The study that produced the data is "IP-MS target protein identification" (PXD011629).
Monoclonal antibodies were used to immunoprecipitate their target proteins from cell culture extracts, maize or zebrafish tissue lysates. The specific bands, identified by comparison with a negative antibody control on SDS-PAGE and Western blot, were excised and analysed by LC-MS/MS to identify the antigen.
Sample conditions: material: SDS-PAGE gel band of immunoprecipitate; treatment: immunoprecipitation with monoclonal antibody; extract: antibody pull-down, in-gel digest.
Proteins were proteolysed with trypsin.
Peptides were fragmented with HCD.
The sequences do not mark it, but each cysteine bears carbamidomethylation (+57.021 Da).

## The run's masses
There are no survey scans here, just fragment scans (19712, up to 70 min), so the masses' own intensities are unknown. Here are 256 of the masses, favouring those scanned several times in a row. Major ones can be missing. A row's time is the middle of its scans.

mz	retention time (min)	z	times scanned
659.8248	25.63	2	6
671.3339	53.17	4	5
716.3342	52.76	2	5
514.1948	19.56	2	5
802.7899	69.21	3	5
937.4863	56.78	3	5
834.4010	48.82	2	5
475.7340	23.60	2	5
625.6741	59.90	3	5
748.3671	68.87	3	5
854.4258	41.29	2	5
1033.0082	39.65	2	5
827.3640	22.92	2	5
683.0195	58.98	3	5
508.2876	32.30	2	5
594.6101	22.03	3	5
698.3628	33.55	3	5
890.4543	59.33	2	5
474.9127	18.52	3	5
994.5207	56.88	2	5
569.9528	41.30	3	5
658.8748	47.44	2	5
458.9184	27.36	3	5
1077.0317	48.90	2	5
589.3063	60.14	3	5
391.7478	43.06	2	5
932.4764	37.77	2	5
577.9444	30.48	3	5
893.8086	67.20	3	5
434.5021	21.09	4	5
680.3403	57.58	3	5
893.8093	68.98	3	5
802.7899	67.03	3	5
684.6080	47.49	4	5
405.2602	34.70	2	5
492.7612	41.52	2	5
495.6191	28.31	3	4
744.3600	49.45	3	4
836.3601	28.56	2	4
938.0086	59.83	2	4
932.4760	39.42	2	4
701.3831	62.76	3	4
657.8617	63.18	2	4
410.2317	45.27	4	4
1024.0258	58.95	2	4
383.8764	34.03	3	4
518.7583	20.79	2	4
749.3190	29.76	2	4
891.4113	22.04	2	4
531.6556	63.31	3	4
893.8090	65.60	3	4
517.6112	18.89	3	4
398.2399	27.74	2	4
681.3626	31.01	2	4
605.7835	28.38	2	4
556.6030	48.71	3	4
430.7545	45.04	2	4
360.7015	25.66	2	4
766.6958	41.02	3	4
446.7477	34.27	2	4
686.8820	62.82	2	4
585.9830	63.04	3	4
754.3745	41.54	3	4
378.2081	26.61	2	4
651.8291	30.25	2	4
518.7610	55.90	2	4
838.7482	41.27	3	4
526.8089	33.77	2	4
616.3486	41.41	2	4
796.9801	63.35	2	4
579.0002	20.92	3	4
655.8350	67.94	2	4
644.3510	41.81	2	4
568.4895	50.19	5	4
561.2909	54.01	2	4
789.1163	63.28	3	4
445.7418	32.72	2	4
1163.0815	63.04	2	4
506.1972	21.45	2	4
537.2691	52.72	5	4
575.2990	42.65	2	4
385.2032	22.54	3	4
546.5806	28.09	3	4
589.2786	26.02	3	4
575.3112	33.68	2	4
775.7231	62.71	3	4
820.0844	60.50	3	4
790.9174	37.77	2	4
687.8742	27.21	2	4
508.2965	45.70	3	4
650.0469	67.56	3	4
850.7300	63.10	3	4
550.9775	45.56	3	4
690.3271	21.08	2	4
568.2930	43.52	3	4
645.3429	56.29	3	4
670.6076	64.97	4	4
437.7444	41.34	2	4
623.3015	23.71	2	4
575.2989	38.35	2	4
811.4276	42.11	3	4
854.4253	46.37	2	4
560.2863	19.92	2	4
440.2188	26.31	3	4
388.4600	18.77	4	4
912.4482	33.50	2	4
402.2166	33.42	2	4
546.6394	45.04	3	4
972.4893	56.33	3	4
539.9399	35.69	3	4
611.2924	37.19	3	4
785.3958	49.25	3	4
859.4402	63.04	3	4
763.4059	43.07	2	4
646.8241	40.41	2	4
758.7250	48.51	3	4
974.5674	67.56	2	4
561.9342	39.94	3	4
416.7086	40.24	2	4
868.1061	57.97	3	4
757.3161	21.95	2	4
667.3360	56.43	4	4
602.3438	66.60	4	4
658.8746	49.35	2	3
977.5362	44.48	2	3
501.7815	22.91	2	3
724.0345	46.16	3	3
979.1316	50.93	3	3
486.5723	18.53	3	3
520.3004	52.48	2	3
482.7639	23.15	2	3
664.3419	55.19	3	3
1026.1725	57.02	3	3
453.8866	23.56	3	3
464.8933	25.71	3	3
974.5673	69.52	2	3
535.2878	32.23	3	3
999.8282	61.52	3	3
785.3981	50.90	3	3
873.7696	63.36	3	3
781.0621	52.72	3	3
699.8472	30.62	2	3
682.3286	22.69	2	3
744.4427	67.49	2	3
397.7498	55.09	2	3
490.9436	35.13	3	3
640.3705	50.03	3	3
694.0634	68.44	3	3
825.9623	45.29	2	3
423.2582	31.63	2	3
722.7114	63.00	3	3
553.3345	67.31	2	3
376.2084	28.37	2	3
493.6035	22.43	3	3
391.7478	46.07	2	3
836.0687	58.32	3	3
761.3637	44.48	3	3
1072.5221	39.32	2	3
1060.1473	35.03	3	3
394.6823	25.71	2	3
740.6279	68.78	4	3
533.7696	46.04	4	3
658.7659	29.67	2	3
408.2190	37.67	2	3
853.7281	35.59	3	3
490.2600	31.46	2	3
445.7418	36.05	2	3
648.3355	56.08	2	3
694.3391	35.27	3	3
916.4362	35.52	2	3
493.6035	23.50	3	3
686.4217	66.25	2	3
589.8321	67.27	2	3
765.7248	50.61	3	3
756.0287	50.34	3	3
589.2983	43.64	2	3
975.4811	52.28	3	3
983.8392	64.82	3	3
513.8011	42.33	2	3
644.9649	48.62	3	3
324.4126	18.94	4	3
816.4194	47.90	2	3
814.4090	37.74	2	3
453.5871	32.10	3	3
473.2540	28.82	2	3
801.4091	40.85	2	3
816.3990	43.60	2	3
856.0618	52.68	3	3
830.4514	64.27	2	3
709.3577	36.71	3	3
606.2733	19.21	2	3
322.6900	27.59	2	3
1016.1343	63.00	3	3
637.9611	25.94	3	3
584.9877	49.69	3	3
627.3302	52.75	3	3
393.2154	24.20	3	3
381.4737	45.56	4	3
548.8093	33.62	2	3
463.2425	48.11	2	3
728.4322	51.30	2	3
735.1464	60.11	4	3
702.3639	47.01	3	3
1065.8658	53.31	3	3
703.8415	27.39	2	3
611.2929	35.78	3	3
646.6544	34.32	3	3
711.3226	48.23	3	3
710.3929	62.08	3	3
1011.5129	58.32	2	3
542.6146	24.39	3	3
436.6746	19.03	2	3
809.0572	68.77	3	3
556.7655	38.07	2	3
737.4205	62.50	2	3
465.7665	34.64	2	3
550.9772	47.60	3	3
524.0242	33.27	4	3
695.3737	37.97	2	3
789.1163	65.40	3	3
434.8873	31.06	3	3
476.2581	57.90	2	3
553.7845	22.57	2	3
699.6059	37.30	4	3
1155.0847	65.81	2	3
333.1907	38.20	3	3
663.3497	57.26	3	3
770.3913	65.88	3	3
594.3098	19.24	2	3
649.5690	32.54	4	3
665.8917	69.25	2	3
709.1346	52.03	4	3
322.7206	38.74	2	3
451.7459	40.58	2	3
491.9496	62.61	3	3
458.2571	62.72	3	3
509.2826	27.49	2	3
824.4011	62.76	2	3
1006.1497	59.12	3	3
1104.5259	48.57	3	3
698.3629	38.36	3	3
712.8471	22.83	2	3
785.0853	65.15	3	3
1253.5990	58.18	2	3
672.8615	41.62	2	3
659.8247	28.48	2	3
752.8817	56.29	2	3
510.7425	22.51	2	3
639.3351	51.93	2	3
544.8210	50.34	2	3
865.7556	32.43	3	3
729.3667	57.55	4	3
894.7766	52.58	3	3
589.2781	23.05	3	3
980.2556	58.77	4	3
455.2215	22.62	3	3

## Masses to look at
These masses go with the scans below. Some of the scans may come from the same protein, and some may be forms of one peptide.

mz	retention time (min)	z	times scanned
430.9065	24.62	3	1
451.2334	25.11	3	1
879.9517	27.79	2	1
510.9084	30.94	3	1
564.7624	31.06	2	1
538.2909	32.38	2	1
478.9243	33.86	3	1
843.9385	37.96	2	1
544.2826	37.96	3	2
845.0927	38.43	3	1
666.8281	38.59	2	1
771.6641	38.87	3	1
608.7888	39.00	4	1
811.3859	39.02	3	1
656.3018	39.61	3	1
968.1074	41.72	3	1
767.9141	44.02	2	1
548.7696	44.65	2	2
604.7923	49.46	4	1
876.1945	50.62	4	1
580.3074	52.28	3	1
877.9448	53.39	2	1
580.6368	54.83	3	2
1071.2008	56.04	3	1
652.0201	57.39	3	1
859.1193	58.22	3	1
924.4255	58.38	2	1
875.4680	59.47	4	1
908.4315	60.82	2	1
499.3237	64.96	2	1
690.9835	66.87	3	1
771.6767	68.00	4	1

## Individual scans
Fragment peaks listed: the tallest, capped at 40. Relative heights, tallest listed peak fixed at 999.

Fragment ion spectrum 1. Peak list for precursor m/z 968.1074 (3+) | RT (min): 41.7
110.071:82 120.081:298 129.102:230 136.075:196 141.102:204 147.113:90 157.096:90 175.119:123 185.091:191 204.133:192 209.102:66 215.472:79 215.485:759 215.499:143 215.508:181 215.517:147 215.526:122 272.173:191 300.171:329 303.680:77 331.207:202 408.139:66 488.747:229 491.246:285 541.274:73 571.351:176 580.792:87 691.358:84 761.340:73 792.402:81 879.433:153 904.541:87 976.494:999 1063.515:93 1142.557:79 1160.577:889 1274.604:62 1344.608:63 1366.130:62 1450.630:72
Peaks accounted for: 976.494 -> y10; 1160.577 -> y12; 300.171 -> b2; 120.081 -> imm. F; 491.246 -> y5; 129.102 -> y1-18; 488.747 -> y10^2+; 204.133 -> y2; 185.091 -> internal PS; 272.173 -> a2; 879.433 -> y9; 1063.515 -> y11; 157.096 -> internal PS-28; 147.113 -> y1; 580.792 -> y12^2+; 691.358 -> y7; 792.402 -> y8; 1142.557 -> y12-18; 761.340 -> b7; 541.274 -> b5-18; 1344.608 -> y14-17; 1274.604 -> y13
Suggested sequence: LWTSASDQQM(+15.99)TEFSNPSPSTSISAEGK
Posterior probability: 0.90

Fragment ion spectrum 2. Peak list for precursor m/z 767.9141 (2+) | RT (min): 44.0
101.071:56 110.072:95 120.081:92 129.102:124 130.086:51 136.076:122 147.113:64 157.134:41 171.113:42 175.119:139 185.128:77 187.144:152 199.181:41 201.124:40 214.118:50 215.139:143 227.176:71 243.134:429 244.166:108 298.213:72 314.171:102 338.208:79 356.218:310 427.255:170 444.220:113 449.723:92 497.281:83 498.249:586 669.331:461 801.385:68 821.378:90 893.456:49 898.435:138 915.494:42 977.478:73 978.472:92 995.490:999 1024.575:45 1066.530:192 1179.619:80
Peaks accounted for: 995.490 -> y10; 498.249 -> y10^2+; 669.331 -> y7-18; 243.134 -> b2; 356.218 -> b3; 1066.530 -> y11; 427.255 -> internal EILA; 215.139 -> a2; 175.119 -> y1; 898.435 -> y9; 444.220 -> y4; 449.723 -> y9^2+; 978.472 -> y10-17; 1179.619 -> y12; 338.208 -> b3-18; 185.128 -> internal LA; 977.478 -> y10-18; 298.213 -> internal ILA; 227.176 -> internal IL; 801.385 -> y8; 157.134 -> internal LA-28; 199.181 -> internal IL-28
Suggested sequence: IEILAPPNGSVPGDR
Posterior probability: 0.99

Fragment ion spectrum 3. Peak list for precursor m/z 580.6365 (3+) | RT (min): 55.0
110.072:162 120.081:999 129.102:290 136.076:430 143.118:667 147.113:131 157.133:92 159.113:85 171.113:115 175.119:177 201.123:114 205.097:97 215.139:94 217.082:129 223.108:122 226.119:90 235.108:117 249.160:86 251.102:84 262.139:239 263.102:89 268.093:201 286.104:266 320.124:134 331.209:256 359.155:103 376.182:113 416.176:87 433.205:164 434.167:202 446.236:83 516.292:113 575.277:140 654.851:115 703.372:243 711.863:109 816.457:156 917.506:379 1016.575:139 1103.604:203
Peaks accounted for: 120.081 -> imm. F; 143.118 -> a2; 917.506 -> y8; 331.209 -> y3; 703.372 -> y6; 1103.604 -> y10; 175.119 -> y1; 433.205 -> b4; 816.457 -> y7; 575.277 -> y5; 1016.575 -> y9; 320.124 -> internal FN(+0.98)G; 235.108 -> internal FS; 171.113 -> b2; 201.123 -> internal VT; 711.863 -> y13^2+; 205.097 -> internal GF; 215.139 -> internal TL; 263.102 -> internal FN(+0.98); 446.236 -> y4
Suggested sequence: GIFN(+0.98)GFSVTLKEDGVR
Posterior probability: 0.90

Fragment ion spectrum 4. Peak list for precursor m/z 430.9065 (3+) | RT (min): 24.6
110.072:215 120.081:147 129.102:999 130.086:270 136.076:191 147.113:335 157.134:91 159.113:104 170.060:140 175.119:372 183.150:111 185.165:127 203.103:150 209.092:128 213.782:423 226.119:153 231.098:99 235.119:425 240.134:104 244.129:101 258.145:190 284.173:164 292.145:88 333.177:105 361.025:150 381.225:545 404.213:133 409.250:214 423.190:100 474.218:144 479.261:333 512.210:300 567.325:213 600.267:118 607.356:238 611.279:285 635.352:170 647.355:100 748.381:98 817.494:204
Peaks accounted for: 129.102 -> y1-18; 147.113 -> y1; 479.261 -> y4; 130.086 -> y1-17; 607.356 -> y5; 409.250 -> y7^2+; 817.494 -> y7; 258.145 -> y2-17; 226.119 -> b2-18; 120.081 -> imm. F; 474.218 -> b4; 240.134 -> y4^2+; 244.129 -> b2
Suggested sequence: DKTEPIKGFQK
Posterior probability: 0.99
Likely co-fragmented peptide: TSHGEVISVPHK/3 at m/z 430.90, with 284.173 -> y2; 381.225 -> y3; 512.210 -> b5; 567.325 -> y5; 611.279 -> b6

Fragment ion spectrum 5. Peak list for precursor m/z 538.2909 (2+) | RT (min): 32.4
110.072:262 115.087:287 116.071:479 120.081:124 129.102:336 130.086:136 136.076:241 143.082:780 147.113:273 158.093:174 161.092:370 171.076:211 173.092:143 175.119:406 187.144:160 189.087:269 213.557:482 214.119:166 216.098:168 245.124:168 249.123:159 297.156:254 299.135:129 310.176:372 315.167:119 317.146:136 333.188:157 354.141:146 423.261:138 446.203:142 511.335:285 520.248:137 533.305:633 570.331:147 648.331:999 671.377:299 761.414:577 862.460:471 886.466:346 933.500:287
Peaks accounted for: 648.331 -> y6; 143.082 -> b2; 533.305 -> y5; 761.414 -> y7; 862.460 -> y8; 175.119 -> y1; 933.500 -> y9; 115.087 -> a2; 297.156 -> b4-18; 158.093 -> y1-17; 245.124 -> y2-17; 214.119 -> b3; 333.188 -> y3; 173.092 -> internal AT; 315.167 -> b4
Suggested sequence: AAATIDSLASR
Posterior probability: 0.99
Likely co-fragmented peptide: STSQTFIYK/2 at m/z 537.78, with 147.113 -> y1; 189.087 -> b2; 310.176 -> y2; 423.261 -> y3; 570.331 -> y4; 671.377 -> y5; 886.466 -> y7

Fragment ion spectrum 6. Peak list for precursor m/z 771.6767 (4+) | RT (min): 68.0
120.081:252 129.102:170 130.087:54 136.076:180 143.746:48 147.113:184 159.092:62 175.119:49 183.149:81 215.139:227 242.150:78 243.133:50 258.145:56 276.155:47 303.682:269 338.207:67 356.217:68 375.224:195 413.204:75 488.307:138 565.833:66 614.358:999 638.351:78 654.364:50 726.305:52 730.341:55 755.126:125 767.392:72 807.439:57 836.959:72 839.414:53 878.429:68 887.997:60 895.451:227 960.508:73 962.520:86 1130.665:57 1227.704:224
Peaks accounted for: none made
Suggested sequence: no confident match

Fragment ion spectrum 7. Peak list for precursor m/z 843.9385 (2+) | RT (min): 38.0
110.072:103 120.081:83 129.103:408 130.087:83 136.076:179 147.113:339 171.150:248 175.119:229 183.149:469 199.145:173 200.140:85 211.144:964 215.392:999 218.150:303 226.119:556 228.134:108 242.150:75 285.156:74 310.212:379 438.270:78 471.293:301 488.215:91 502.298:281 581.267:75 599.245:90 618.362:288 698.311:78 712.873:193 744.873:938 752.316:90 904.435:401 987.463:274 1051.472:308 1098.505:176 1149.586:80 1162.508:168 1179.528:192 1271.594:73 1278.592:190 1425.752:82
Peaks accounted for: 744.873 -> y14^2+; 129.103 -> y1-18; 904.435 -> y9; 310.212 -> internal VPL; 147.113 -> y1; 1051.472 -> y10; 218.150 -> y2; 502.298 -> y5; 171.150 -> a2; 712.873 -> y14-64^2+; 1179.528 -> y11; 1278.592 -> y12; 199.145 -> b2; 1162.508 -> y11-17; 200.140 -> y2-18; 130.087 -> y1-17; 438.270 -> internal PLVQ; 581.267 -> y11-18^2+; 285.156 -> internal ANV
Suggested sequence: VVPLVQM(+15.99)GETDANVAK
Posterior probability: 0.99

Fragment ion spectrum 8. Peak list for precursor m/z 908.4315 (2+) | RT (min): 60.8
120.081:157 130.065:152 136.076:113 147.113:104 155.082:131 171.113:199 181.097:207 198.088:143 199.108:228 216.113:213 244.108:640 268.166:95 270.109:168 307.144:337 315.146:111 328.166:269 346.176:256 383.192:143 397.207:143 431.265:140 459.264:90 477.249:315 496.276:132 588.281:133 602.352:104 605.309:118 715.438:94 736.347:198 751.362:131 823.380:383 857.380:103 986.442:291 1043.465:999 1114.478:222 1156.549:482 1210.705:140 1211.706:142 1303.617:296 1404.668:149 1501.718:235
Peaks accounted for: 1043.465 -> y9; 244.108 -> b2; 1156.549 -> y10; 823.380 -> y7; 307.144 -> y2; 477.249 -> y4; 1303.617 -> y11; 986.442 -> y8; 328.166 -> internal PTF-18; 346.176 -> internal PTF; 1501.718 -> y13; 199.108 -> internal PT; 216.113 -> a2; 181.097 -> internal PT-18; 171.113 -> internal LG; 736.347 -> y6; 120.081 -> imm. F; 1404.668 -> y12; 588.281 -> y5-17; 751.362 -> y13^2+; 605.309 -> y5; 136.076 -> imm. Y; 315.146 -> b3; 147.113 -> y1; 459.264 -> internal PTFL
Suggested sequence: GWAPTFLGYSMQGLCK
Posterior probability: 0.80
Alternatives: GWAPTFIGYSMQGLCK (confidence 0.20)
The sequence fits with Ile and with Leu.

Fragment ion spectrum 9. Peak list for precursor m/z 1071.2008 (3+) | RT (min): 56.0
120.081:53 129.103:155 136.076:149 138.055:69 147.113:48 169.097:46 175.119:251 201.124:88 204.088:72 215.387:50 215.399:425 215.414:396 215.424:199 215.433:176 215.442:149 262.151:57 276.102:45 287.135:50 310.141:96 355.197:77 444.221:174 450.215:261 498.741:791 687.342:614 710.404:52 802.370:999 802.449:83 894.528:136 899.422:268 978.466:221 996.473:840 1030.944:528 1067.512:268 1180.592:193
Peaks accounted for: 802.370 -> y8; 996.473 -> y10; 498.741 -> y10^2+; 1067.512 -> y11; 899.422 -> y9; 450.215 -> y9^2+; 175.119 -> y1; 978.466 -> y10-18; 1180.592 -> y12; 444.221 -> y4; 129.103 -> a2; 310.141 -> internal PPN(+0.98); 201.124 -> internal LS; 355.197 -> internal PEK; 710.404 -> internal PEKIEI; 287.135 -> internal SQA; 169.097 -> internal AP
Suggested sequence: GVLSQAMVMCASSPEKIEILAPPN(+0.98)GSVPGDR
Posterior probability: 0.90

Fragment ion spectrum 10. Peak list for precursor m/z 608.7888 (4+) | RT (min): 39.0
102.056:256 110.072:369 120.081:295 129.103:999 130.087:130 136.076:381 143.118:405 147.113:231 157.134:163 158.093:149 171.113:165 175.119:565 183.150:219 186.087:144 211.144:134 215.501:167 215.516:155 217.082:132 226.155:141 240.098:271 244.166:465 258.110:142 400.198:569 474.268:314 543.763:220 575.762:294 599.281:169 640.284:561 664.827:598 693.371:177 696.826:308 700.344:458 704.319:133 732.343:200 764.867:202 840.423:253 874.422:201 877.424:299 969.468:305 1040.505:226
Peaks accounted for: 664.827 -> y11-64^2+; 400.198 -> b3; 175.119 -> y1; 640.284 -> y10^2+; 700.344 -> y12-64^2+; 143.118 -> internal GL-28; 136.076 -> imm. Y; 110.072 -> imm. H; 474.268 -> y4; 696.826 -> y11^2+; 969.468 -> b8; 575.762 -> y9^2+; 102.056 -> imm. E; 840.423 -> b7; 1040.505 -> b9; 543.763 -> y9-64^2+; 183.150 -> internal PL-28; 732.343 -> y12^2+; 693.371 -> b6-18; 171.113 -> internal GL; 158.093 -> y1-17; 211.144 -> internal PL
Suggested sequence: YVHPLTEEAIEEM(+15.99)ERDGLER
Posterior probability: 0.90

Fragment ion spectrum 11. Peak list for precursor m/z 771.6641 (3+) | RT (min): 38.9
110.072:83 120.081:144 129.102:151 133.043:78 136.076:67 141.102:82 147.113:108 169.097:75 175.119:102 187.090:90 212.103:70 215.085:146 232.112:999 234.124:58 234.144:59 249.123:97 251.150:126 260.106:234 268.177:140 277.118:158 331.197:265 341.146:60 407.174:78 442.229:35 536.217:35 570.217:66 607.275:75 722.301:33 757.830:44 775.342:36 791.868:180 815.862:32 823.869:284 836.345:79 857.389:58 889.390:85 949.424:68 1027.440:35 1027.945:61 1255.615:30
Peaks accounted for: 232.112 -> a2; 823.869 -> y14^2+; 331.197 -> y3; 260.106 -> b2; 791.868 -> y14-64^2+; 277.118 -> internal FE; 129.102 -> y1-18; 120.081 -> imm. F; 147.113 -> y1; 249.123 -> internal FE-28; 889.390 -> y15^2+; 836.345 -> y7; 407.174 -> b3; 133.043 -> a1; 607.275 -> y5; 212.103 -> internal PN; 949.424 -> y8; 570.217 -> internal PNEND; 1027.945 -> y17^2+ isotope; 341.146 -> internal PNE; 234.144 -> y2; 857.389 -> y15-64^2+; 775.342 -> y13^2+; 1027.440 -> y17^2+; 442.229 -> y4-18; 536.217 -> b4; 722.301 -> y6
Suggested sequence: CVFEMPNENDKLNDM(+15.99)EPSK
Posterior probability: 0.99

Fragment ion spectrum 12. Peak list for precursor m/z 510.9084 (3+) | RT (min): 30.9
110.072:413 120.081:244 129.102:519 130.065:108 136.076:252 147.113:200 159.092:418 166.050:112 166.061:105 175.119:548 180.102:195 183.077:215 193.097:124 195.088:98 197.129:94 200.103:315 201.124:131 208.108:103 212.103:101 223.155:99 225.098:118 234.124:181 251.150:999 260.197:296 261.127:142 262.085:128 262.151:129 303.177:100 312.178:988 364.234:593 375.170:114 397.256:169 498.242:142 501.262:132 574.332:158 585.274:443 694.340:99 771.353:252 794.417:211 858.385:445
Peaks accounted for: 312.178 -> y2; 175.119 -> y1; 858.385 -> y7; 585.274 -> y5; 159.092 -> imm. W; 110.072 -> imm. H; 200.103 -> b2; 771.353 -> y6; 183.077 -> b2-17; 498.242 -> y4; 261.127 -> internal IM(+15.99); 262.085 -> internal M(+15.99)N; 375.170 -> internal IM(+15.99)N
Suggested sequence: AQIM(+15.99)NVSWSADHR
Posterior probability: 0.99

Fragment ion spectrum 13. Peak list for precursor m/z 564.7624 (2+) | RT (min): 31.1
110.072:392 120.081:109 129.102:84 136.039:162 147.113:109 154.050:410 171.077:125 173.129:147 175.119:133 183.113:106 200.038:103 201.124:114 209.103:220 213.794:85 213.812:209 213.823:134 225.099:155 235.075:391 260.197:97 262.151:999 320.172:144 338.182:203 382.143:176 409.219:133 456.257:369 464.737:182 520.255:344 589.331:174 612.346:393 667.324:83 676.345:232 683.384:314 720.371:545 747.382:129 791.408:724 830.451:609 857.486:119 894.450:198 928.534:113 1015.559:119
Peaks accounted for: 830.451 -> y8-64; 612.346 -> y6-64; 235.075 -> b2; 456.257 -> y4-64; 520.255 -> y4; 683.384 -> y7-64; 676.345 -> y6; 894.450 -> y8; 382.143 -> b3; 175.119 -> y1; 747.382 -> y7; 171.077 -> b2-64; 120.081 -> imm. F
Suggested sequence: SM(+15.99)FAGVPTM(+15.99)R
Posterior probability: 0.99

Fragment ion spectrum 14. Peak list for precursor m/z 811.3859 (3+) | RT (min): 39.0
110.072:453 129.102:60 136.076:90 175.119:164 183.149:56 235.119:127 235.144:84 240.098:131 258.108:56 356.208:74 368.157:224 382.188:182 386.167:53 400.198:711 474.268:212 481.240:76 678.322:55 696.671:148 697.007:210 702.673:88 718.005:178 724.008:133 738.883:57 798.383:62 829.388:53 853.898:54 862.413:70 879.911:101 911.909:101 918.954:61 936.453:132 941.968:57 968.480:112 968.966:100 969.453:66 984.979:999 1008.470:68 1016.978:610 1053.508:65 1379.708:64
The same neutral mass as scan 10, at another charge and at about the same time. The peaks in common include scan 10's b3, y1 and y4.
Peaks accounted for: 984.979 -> y17-64^2+; 400.198 -> b3; 1016.978 -> y17^2+; 110.072 -> imm. H; 474.268 -> y4; 382.188 -> b3-18; 175.119 -> y1; 724.008 -> y18^3+; 235.119 -> internal HP; 911.909 -> y15^2+; 879.911 -> y15-64^2+; 136.076 -> imm. Y; 235.144 -> a2; 678.322 -> y17^3+
Suggested sequence: YVHPLTEEAIEEM(+15.99)ERDGLER
Posterior probability: 0.90

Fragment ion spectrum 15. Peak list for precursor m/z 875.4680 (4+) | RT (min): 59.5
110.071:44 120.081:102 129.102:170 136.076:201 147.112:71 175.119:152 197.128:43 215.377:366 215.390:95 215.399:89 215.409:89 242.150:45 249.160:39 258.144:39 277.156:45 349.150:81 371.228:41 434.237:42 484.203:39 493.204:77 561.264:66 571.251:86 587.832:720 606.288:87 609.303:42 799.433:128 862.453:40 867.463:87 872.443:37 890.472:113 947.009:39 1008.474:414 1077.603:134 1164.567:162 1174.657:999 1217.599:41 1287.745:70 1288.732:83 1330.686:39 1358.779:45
Peaks accounted for: 1174.657 -> y10; 587.832 -> y10^2+; 136.076 -> imm. Y; 175.119 -> y1; 1077.603 -> y9; 890.472 -> y16^2+; 867.463 -> y7; 349.150 -> internal YNA; 1287.745 -> y11; 1358.779 -> y12; 242.150 -> internal QL; 277.156 -> internal LY; 110.071 -> imm. H; 434.237 -> y7^2+; 609.303 -> b11^2+; 371.228 -> b3; 1217.599 -> b11; 947.009 -> y17^2+; 1330.686 -> b12; 249.160 -> internal LY-28; 258.144 -> internal KE
Suggested sequence: IKEINETSSSQLYLLGSYNALPPLHEALLER
Posterior probability: 0.90

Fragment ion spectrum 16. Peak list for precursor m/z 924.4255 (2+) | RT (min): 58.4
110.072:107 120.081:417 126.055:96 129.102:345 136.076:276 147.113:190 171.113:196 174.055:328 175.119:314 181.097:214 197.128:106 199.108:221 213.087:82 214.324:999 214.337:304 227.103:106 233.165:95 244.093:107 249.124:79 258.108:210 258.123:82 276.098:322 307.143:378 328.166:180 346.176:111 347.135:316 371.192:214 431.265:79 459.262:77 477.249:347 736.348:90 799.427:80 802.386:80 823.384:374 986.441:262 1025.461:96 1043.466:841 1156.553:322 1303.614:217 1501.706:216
Peaks accounted for: 1043.466 -> y9; 120.081 -> imm. F; 307.143 -> y2; 823.384 -> y7; 477.249 -> y4; 129.102 -> y1-18; 276.098 -> b2; 1156.553 -> y10; 347.135 -> b3; 136.076 -> imm. Y; 986.441 -> y8; 199.108 -> internal PT; 1303.614 -> y11; 1501.706 -> y13; 181.097 -> internal PT-18; 171.113 -> internal LG; 147.113 -> y1; 328.166 -> internal PTF-18; 346.176 -> internal PTF; 1025.461 -> b9; 736.348 -> y6; 249.124 -> internal TF; 459.262 -> internal PTFL
Suggested sequence: GW(+31.99)APTFLGYSMQGLCK
Posterior probability: 0.60
Alternatives: GW(+31.99)APTFIGYSMQGLCK (confidence 0.25)
The sequence fits with Ile and with Leu.

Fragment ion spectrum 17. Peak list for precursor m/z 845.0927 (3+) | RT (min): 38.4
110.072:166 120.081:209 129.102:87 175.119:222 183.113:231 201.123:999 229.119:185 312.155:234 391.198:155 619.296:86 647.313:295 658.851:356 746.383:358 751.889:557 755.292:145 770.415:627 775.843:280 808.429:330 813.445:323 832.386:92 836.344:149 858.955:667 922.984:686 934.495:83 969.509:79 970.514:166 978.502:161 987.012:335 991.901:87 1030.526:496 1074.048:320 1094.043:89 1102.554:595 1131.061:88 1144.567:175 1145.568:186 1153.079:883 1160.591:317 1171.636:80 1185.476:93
Peaks accounted for: 201.123 -> a2; 1153.079 -> y21^2+; 922.984 -> y16^2+; 858.955 -> y15^2+; 1102.554 -> y20^2+; 751.889 -> y13^2+; 1030.526 -> y18^2+; 658.851 -> y12^2+; 987.012 -> y17^2+; 808.429 -> y14^2+; 1074.048 -> y19^2+; 1160.591 -> y11; 312.155 -> b3-18; 175.119 -> y1; 229.119 -> b2; 1144.567 -> y21-17^2+; 978.502 -> y17-17^2+; 1094.043 -> y20-17^2+; 934.495 -> y9
Suggested sequence: EVTGSSQQTLWRPEGTQSTATLR
Posterior probability: 0.99

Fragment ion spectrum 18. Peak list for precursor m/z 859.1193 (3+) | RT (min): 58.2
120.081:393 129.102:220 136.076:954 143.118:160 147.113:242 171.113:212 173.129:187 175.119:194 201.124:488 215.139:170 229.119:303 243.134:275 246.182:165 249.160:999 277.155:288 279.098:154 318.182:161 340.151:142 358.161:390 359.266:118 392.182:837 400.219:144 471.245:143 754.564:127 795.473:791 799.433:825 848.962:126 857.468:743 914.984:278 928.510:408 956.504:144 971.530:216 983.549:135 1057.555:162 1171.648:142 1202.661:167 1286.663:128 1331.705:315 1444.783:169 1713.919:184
Peaks accounted for: 249.160 -> a2; 136.076 -> imm. Y; 392.182 -> b3; 857.468 -> y15^2+; 201.124 -> internal SL; 358.161 -> internal DLE; 1331.705 -> y11; 229.119 -> internal DL; 277.155 -> b2; 914.984 -> y16^2+; 243.134 -> internal LE; 147.113 -> y1; 129.102 -> y1-18; 971.530 -> y17^2+; 173.129 -> internal SL-28; 1713.919 -> y15; 215.139 -> internal LE-28; 1444.783 -> y12; 1202.661 -> y10; 246.182 -> y2; 279.098 -> internal YD; 471.245 -> internal DLEL; 340.151 -> internal DLE-18; 848.962 -> y15-17^2+; 359.266 -> y3
Suggested sequence: LYDLELDPTALEEEEKQSLLVK
Posterior probability: 0.99

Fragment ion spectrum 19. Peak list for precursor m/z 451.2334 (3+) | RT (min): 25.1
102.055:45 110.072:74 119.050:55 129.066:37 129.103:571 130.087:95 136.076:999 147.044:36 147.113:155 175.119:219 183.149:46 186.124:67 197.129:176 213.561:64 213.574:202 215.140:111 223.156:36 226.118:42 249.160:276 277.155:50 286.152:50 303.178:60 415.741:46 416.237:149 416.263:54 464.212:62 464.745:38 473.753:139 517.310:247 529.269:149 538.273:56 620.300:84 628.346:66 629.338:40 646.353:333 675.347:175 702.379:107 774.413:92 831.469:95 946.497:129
Peaks accounted for: none made
Suggested sequence: no confident match

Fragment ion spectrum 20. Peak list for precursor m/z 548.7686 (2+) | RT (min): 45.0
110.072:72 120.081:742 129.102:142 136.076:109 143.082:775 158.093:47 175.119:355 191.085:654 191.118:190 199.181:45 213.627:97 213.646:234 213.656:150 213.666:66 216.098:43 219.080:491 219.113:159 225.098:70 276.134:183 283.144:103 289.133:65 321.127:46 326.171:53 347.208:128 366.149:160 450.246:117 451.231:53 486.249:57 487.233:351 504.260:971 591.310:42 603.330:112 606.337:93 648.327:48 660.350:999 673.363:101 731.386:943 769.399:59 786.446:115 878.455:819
Peaks accounted for: 660.350 -> y6; 504.260 -> y4; 731.386 -> y7; 878.455 -> y8; 120.081 -> imm. F; 191.085 -> a2; 219.080 -> b2; 175.119 -> y1; 487.233 -> y4-17; 191.118 -> internal FA-28; 276.134 -> internal FAG; 366.149 -> b3; 219.113 -> internal FA; 603.330 -> y5; 289.133 -> y2-17; 486.249 -> y4-18; 158.093 -> y1-17
Suggested sequence: SMFAGVPTMR
Posterior probability: 0.99

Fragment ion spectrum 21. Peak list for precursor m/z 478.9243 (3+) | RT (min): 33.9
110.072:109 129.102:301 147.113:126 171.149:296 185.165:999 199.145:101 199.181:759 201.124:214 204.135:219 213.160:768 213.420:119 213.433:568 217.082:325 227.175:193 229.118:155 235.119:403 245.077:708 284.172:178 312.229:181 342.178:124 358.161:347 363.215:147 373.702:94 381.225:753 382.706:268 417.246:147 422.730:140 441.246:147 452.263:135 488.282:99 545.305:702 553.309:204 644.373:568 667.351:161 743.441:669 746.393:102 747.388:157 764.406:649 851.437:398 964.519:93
Peaks accounted for: 199.181 -> a2; 381.225 -> y3; 764.406 -> y7; 851.437 -> y8; 358.161 -> internal LDE; 129.102 -> y1-18; 382.706 -> y7^2+; 553.309 -> y5; 227.175 -> b2; 284.172 -> y2; 667.351 -> y6; 363.215 -> y3-18; 452.263 -> y4; 147.113 -> y1; 110.072 -> imm. H; 746.393 -> y7-18; 373.702 -> y7-18^2+; 964.519 -> y9
Suggested sequence: LLDELSPNTAPHK
Posterior probability: 0.99
Likely co-fragmented peptide: LVVVGAGGVGK/2 at m/z 478.30, with 204.135 -> y2; 213.160 -> b2; 312.229 -> b3; 417.246 -> y5; 488.282 -> y6; 545.305 -> y7; 644.373 -> y8; 743.441 -> y9

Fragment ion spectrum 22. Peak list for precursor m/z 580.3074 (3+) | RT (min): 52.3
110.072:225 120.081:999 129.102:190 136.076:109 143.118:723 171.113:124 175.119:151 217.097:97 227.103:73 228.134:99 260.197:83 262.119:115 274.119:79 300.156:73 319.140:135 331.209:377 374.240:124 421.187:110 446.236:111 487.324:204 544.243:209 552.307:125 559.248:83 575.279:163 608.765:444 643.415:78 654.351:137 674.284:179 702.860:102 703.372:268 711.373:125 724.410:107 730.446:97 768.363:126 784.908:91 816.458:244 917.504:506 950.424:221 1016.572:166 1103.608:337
Compared with scan 3, the neutral mass is about 0.99 Da lighter. Shared peaks include that scan's y3, y4, y5, y6, y7, y8, y9 and y10. Moved by the same mass, divided by the ion's charge: that scan's y13^2+ to 711.373.
Peaks accounted for: 120.081 -> imm. F; 143.118 -> a2; 917.504 -> y8; 331.209 -> y3; 1103.608 -> y10; 703.372 -> y6; 816.458 -> y7; 1016.572 -> y9; 575.279 -> y5; 175.119 -> y1; 654.351 -> y12^2+; 319.140 -> internal FNG; 552.307 -> y10^2+; 711.373 -> y13^2+; 171.113 -> b2; 262.119 -> internal FN; 446.236 -> y4; 702.860 -> y13-17^2+; 784.908 -> y14^2+
Suggested sequence: GIFNGFSVTLKEDGVR
Posterior probability: 0.99

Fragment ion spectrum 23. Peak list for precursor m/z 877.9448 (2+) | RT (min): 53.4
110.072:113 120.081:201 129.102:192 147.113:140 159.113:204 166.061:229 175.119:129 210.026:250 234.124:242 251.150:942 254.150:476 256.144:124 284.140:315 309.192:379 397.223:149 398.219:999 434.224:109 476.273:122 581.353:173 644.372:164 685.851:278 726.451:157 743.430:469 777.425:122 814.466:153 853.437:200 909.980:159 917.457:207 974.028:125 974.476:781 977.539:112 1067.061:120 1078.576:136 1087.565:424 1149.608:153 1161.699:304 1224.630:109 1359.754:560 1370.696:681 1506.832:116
Peaks accounted for: 974.476 -> y9; 1370.696 -> y12; 254.150 -> b3; 1087.565 -> y10; 685.851 -> y12^2+; 917.457 -> y8; 129.102 -> a2; 397.223 -> internal PWL; 147.113 -> y1; 476.273 -> y4
Suggested sequence: VGPMPWLGPQTDESIK
Posterior probability: 0.90

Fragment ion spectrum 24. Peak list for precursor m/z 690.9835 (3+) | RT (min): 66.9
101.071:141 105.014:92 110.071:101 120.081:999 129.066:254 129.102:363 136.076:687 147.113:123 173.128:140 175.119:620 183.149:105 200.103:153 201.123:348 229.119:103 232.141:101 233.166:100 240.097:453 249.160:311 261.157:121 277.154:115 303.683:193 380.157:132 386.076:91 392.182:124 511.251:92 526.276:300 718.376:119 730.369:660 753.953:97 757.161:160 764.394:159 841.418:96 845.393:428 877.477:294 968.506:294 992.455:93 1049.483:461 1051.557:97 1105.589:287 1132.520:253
Peaks accounted for: 120.081 -> imm. F; 730.369 -> y6; 175.119 -> y1; 1049.483 -> y9; 240.097 -> b2-18; 845.393 -> y7; 201.123 -> internal SL; 526.276 -> y4; 1132.520 -> y10-64; 200.103 -> internal QA; 101.071 -> imm. Q; 173.128 -> internal SL-28; 261.157 -> internal LF; 232.141 -> y2; 233.166 -> internal LF-28; 992.455 -> y8; 511.251 -> b5-18
Suggested sequence: EQASLFAQM(+15.99)GFDGFFFGR
Posterior probability: 0.90

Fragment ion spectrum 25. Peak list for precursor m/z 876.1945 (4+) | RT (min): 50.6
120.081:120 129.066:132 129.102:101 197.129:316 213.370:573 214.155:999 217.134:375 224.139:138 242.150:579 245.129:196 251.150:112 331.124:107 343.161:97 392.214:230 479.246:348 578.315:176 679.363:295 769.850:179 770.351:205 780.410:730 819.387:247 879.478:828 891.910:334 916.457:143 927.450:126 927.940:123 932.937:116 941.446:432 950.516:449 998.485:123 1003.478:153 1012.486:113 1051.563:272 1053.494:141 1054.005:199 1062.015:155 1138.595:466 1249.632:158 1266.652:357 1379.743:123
Peaks accounted for: 214.155 -> a2; 879.478 -> y9; 780.410 -> y8; 242.150 -> b2; 1138.595 -> y12; 950.516 -> y10; 217.134 -> internal PF-28; 1266.652 -> y13; 479.246 -> y5; 679.363 -> y7; 1051.563 -> y11; 392.214 -> y4; 1054.005 -> b20-17^2+ isotope; 245.129 -> internal PF; 578.315 -> y6; 1249.632 -> y13-17; 1062.015 -> b20^2+; 1003.478 -> b19-18^2+; 1053.494 -> b20-17^2+; 224.139 -> b2-18; 1379.743 -> y14; 120.081 -> imm. F; 1012.486 -> b19^2+; 251.150 -> internal LH; 331.124 -> internal SEN; 129.102 -> y1-18; 343.161 -> internal ENV
Suggested sequence: QIPFPSGTPLHANSM(+15.99)VSENVIQSTAVTTVSSGTK
Posterior probability: 0.90

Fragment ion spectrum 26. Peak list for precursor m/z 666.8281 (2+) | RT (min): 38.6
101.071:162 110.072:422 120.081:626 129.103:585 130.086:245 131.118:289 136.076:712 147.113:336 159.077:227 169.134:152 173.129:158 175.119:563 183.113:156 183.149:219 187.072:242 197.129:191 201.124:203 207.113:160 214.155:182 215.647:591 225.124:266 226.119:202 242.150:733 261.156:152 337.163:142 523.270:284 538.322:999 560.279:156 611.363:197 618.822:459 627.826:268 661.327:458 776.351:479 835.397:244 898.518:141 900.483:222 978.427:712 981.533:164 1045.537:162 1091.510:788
Peaks accounted for: 129.103 -> y1-18; 147.113 -> y1; 523.270 -> y9^2+; 130.086 -> y1-17; 835.397 -> y7; 187.072 -> b2; 159.077 -> a2; 981.533 -> y9-64; 1045.537 -> y9; 101.071 -> imm. Q; 261.156 -> y2
Suggested sequence: GETPLDM(+15.99)ALQNK
Posterior probability: 0.90

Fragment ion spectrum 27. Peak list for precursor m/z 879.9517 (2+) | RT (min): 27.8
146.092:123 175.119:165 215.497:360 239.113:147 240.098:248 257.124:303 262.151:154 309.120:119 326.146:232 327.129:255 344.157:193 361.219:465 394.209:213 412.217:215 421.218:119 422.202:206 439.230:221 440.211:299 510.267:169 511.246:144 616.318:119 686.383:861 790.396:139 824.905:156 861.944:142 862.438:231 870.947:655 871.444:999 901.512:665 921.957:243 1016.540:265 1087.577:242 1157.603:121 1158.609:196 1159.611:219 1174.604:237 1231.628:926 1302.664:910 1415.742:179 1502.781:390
Peaks accounted for: 871.444 -> parent-17^2+; 1231.628 -> y12; 1302.664 -> y13; 686.383 -> y6; 901.512 -> y8; 870.947 -> parent-18^2+; 361.219 -> y3; 1502.781 -> y15; 257.124 -> b2; 440.211 -> b4-17; 1016.540 -> y9; 327.129 -> b3-17; 240.098 -> b2-17; 1087.577 -> y10; 1174.604 -> y11; 326.146 -> b3-18; 439.230 -> b4-18; 344.157 -> b3; 1415.742 -> y14; 510.267 -> b5-18; 175.119 -> y1; 262.151 -> y2; 239.113 -> b2-18; 511.246 -> b5-17; 616.318 -> y12^2+
Suggested sequence: QQSIAGSADSKPIDVSR
Posterior probability: 0.99

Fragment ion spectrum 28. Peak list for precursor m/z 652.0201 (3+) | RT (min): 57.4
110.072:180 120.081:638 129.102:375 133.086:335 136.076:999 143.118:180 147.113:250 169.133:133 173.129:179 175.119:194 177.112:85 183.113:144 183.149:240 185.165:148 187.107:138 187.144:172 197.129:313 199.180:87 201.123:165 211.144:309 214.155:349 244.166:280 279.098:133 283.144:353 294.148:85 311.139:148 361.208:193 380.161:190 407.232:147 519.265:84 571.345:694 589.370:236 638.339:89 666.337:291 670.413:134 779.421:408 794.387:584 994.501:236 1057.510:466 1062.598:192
Peaks accounted for: 136.076 -> imm. Y; 571.345 -> y5; 120.081 -> imm. F; 1057.510 -> b8; 779.421 -> b6; 129.102 -> y1-18; 666.337 -> b5; 147.113 -> y1; 361.208 -> y3; 670.413 -> y6; 638.339 -> a5; 519.265 -> b4
Suggested sequence: SRFQFLYDVQVPIVDK
Posterior probability: 0.99

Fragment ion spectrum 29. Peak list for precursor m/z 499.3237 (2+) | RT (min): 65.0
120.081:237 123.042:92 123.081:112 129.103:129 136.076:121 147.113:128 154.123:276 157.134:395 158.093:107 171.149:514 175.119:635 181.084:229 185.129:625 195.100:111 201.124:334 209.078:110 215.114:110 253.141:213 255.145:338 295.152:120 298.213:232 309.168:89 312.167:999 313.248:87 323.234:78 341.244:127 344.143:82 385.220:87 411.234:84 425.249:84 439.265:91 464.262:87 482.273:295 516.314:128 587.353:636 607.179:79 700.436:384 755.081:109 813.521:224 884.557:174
Peaks accounted for: 587.353 -> y5; 175.119 -> y1; 185.129 -> b2; 157.134 -> a2; 700.436 -> y6; 298.213 -> b3; 813.521 -> y7; 884.557 -> y8; 516.314 -> y4; 158.093 -> y1-17; 385.220 -> y3-18
Suggested sequence: LALLALLDR
Posterior probability: 0.99

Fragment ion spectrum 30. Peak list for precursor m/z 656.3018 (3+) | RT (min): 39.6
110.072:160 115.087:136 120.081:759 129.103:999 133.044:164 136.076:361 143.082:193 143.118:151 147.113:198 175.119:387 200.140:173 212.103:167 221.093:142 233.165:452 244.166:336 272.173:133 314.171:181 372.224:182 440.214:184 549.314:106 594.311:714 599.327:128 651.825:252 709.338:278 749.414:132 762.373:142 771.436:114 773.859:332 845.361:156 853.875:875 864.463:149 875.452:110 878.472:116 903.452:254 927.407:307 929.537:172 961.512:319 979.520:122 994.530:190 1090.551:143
Peaks accounted for: 853.875 -> y13^2+; 120.081 -> imm. F; 594.311 -> y9^2+; 233.165 -> a2; 175.119 -> y1; 773.859 -> y12^2+; 927.407 -> y14^2+; 709.338 -> y11^2+; 903.452 -> y7; 651.825 -> y10^2+; 133.044 -> imm. C(cam); 845.361 -> y13-17^2+
Suggested sequence: LFCEDDQRPVCLVCR
Posterior probability: 0.99

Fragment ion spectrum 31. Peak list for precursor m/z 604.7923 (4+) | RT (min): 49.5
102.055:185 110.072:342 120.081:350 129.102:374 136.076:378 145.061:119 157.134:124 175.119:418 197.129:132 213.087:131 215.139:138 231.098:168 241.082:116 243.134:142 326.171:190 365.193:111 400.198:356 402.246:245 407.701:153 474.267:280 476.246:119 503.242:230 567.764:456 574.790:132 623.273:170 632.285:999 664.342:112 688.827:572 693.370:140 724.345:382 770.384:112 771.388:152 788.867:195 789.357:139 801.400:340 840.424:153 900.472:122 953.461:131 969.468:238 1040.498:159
Relative to scan 10, this peptide measures about 15.99 Da lighter. Shared peaks include that scan's b3, b7, b8, b9, y1 and y4. Shifted by that mass, divided by the ion's charge: that scan's y9^2+ to 567.764, y10^2+ to 632.285, y11^2+ to 688.827, y12^2+ to 724.345.
Peaks accounted for: 632.285 -> y10^2+; 688.827 -> y11^2+; 567.764 -> y9^2+; 175.119 -> y1; 724.345 -> y12^2+; 136.076 -> imm. Y; 400.198 -> b3; 110.072 -> imm. H; 474.267 -> y4; 969.468 -> b8; 503.242 -> y8^2+; 788.867 -> y13^2+; 102.055 -> imm. E; 623.273 -> y10-18^2+; 231.098 -> internal TE; 1040.498 -> b9; 840.424 -> b7; 243.134 -> internal IE; 693.370 -> b6-18; 215.139 -> internal LT; 197.129 -> internal LT-18; 213.087 -> internal TE-18
Suggested sequence: YVHPLTEEAIEEMERDGLER
Posterior probability: 0.90

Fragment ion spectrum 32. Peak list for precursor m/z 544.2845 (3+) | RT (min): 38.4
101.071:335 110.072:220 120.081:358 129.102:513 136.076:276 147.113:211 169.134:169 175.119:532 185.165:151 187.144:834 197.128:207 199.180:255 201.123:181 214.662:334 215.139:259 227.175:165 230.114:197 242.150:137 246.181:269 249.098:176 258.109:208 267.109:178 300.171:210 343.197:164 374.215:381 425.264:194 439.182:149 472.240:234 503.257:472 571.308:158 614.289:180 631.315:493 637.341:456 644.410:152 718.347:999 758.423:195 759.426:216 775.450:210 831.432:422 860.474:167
Peaks accounted for: 718.347 -> y6; 187.144 -> a2; 175.119 -> y1; 631.315 -> y5; 503.257 -> y4; 831.432 -> y7; 374.215 -> y3; 101.071 -> imm. Q; 215.139 -> b2; 472.240 -> b4; 258.109 -> internal QE; 197.128 -> b2-18; 230.114 -> internal TQ; 201.123 -> internal VT; 614.289 -> y5-17; 343.197 -> b3; 571.308 -> b5; 242.150 -> internal LQ
Suggested sequence: TLQEVTQLSQEAQR
Posterior probability: 0.99

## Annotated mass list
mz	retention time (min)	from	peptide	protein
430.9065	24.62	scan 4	DKTEPIKGFQK	DBT
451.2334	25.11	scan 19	unknown	-
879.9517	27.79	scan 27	QQSIAGSADSKPIDVSR	AIMP1
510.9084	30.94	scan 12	AQIM(+15.99)NVSWSADHR	DBT
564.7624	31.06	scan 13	SM(+15.99)FAGVPTM(+15.99)R	SURF4
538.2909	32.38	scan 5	AAATIDSLASR	MED17
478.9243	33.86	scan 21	LLDELSPNTAPHK	FECH
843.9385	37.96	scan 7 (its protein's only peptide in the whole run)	VVPLVQM(+15.99)GETDANVAK	MMAB (rests on one peptide)
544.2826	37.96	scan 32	TLQEVTQLSQEAQR	HADHA
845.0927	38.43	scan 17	EVTGSSQQTLWRPEGTQSTATLR	TMC6
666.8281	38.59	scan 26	GETPLDM(+15.99)ALQNK	ZDHHC13
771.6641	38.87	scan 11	CVFEMPNENDKLNDM(+15.99)EPSK	VAPA
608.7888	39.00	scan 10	YVHPLTEEAIEEM(+15.99)ERDGLER	FECH
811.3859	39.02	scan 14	YVHPLTEEAIEEM(+15.99)ERDGLER	FECH
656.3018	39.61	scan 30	LFCEDDQRPVCLVCR	TRIM4
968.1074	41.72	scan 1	LWTSASDQQM(+15.99)TEFSNPSPSTSISAEGK	NDC1
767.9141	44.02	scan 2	IEILAPPNGSVPGDR	AIMP1
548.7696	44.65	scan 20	SMFAGVPTMR	SURF4
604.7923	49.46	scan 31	YVHPLTEEAIEEMERDGLER	FECH
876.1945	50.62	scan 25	QIPFPSGTPLHANSM(+15.99)VSENVIQSTAVTTVSSGTK	AIMP1
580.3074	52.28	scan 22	GIFNGFSVTLKEDGVR	SLC25A3
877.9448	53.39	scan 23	VGPMPWLGPQTDESIK	FECH
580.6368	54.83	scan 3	GIFN(+0.98)GFSVTLKEDGVR	SLC25A3
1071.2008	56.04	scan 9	GVLSQAMVMCASSPEKIEILAPPN(+0.98)GSVPGDR	AIMP1
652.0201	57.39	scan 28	SRFQFLYDVQVPIVDK	MTHFD1L
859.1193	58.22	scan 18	LYDLELDPTALEEEEKQSLLVK	TMC6
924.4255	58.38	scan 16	GW(+31.99)APTFLGYSMQGLCK (I or L uncertain)	SLC25A3
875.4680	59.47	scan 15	IKEINETSSSQLYLLGSYNALPPLHEALLER	THNSL1
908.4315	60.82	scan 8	GWAPTFLGYSMQGLCK (I or L uncertain)	SLC25A3
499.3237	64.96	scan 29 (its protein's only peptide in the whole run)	LALLALLDR	PCNX3 (rests on one peptide)
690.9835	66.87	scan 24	EQASLFAQM(+15.99)GFDGFFFGR	MAN2B1
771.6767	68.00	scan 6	unknown	-

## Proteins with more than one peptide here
- Scans 2, 9, 25 and 27: 4 peptides of Aminoacyl tRNA synthase complex-interacting multifunctional protein 1 (AIMP1, Q12904, Homo sapiens). These scans cover residues 77-110, 138-154 and 220-250 of its 312 residues.
- Scans 3, 8, 16 and 22: 2 peptides of Solute carrier family 25 member 3 (SLC25A3, Q00325, Homo sapiens). These scans cover residues 102-117 and 122-137 of its 362 residues.
- Scans 4 and 12: 2 peptides of Lipoamide acyltransferase component of branched-chain alpha-keto acid dehydrogenase complex, mitochondrial (DBT, P11182, Homo sapiens). These scans cover residues 251-261 and 441-453 of its 482 residues.
- Scans 10, 14, 21, 23 and 31: 3 peptides of Ferrochelatase, mitochondrial (FECH, P22830, Homo sapiens). These scans cover residues 146-158, 165-184 and 305-320 of its 423 residues.
- Scans 17 and 18: 2 peptides of Transmembrane channel-like protein 6 (TMC6, Q7Z403, Homo sapiens). These scans cover residues 58-80 and 130-151 of its 805 residues.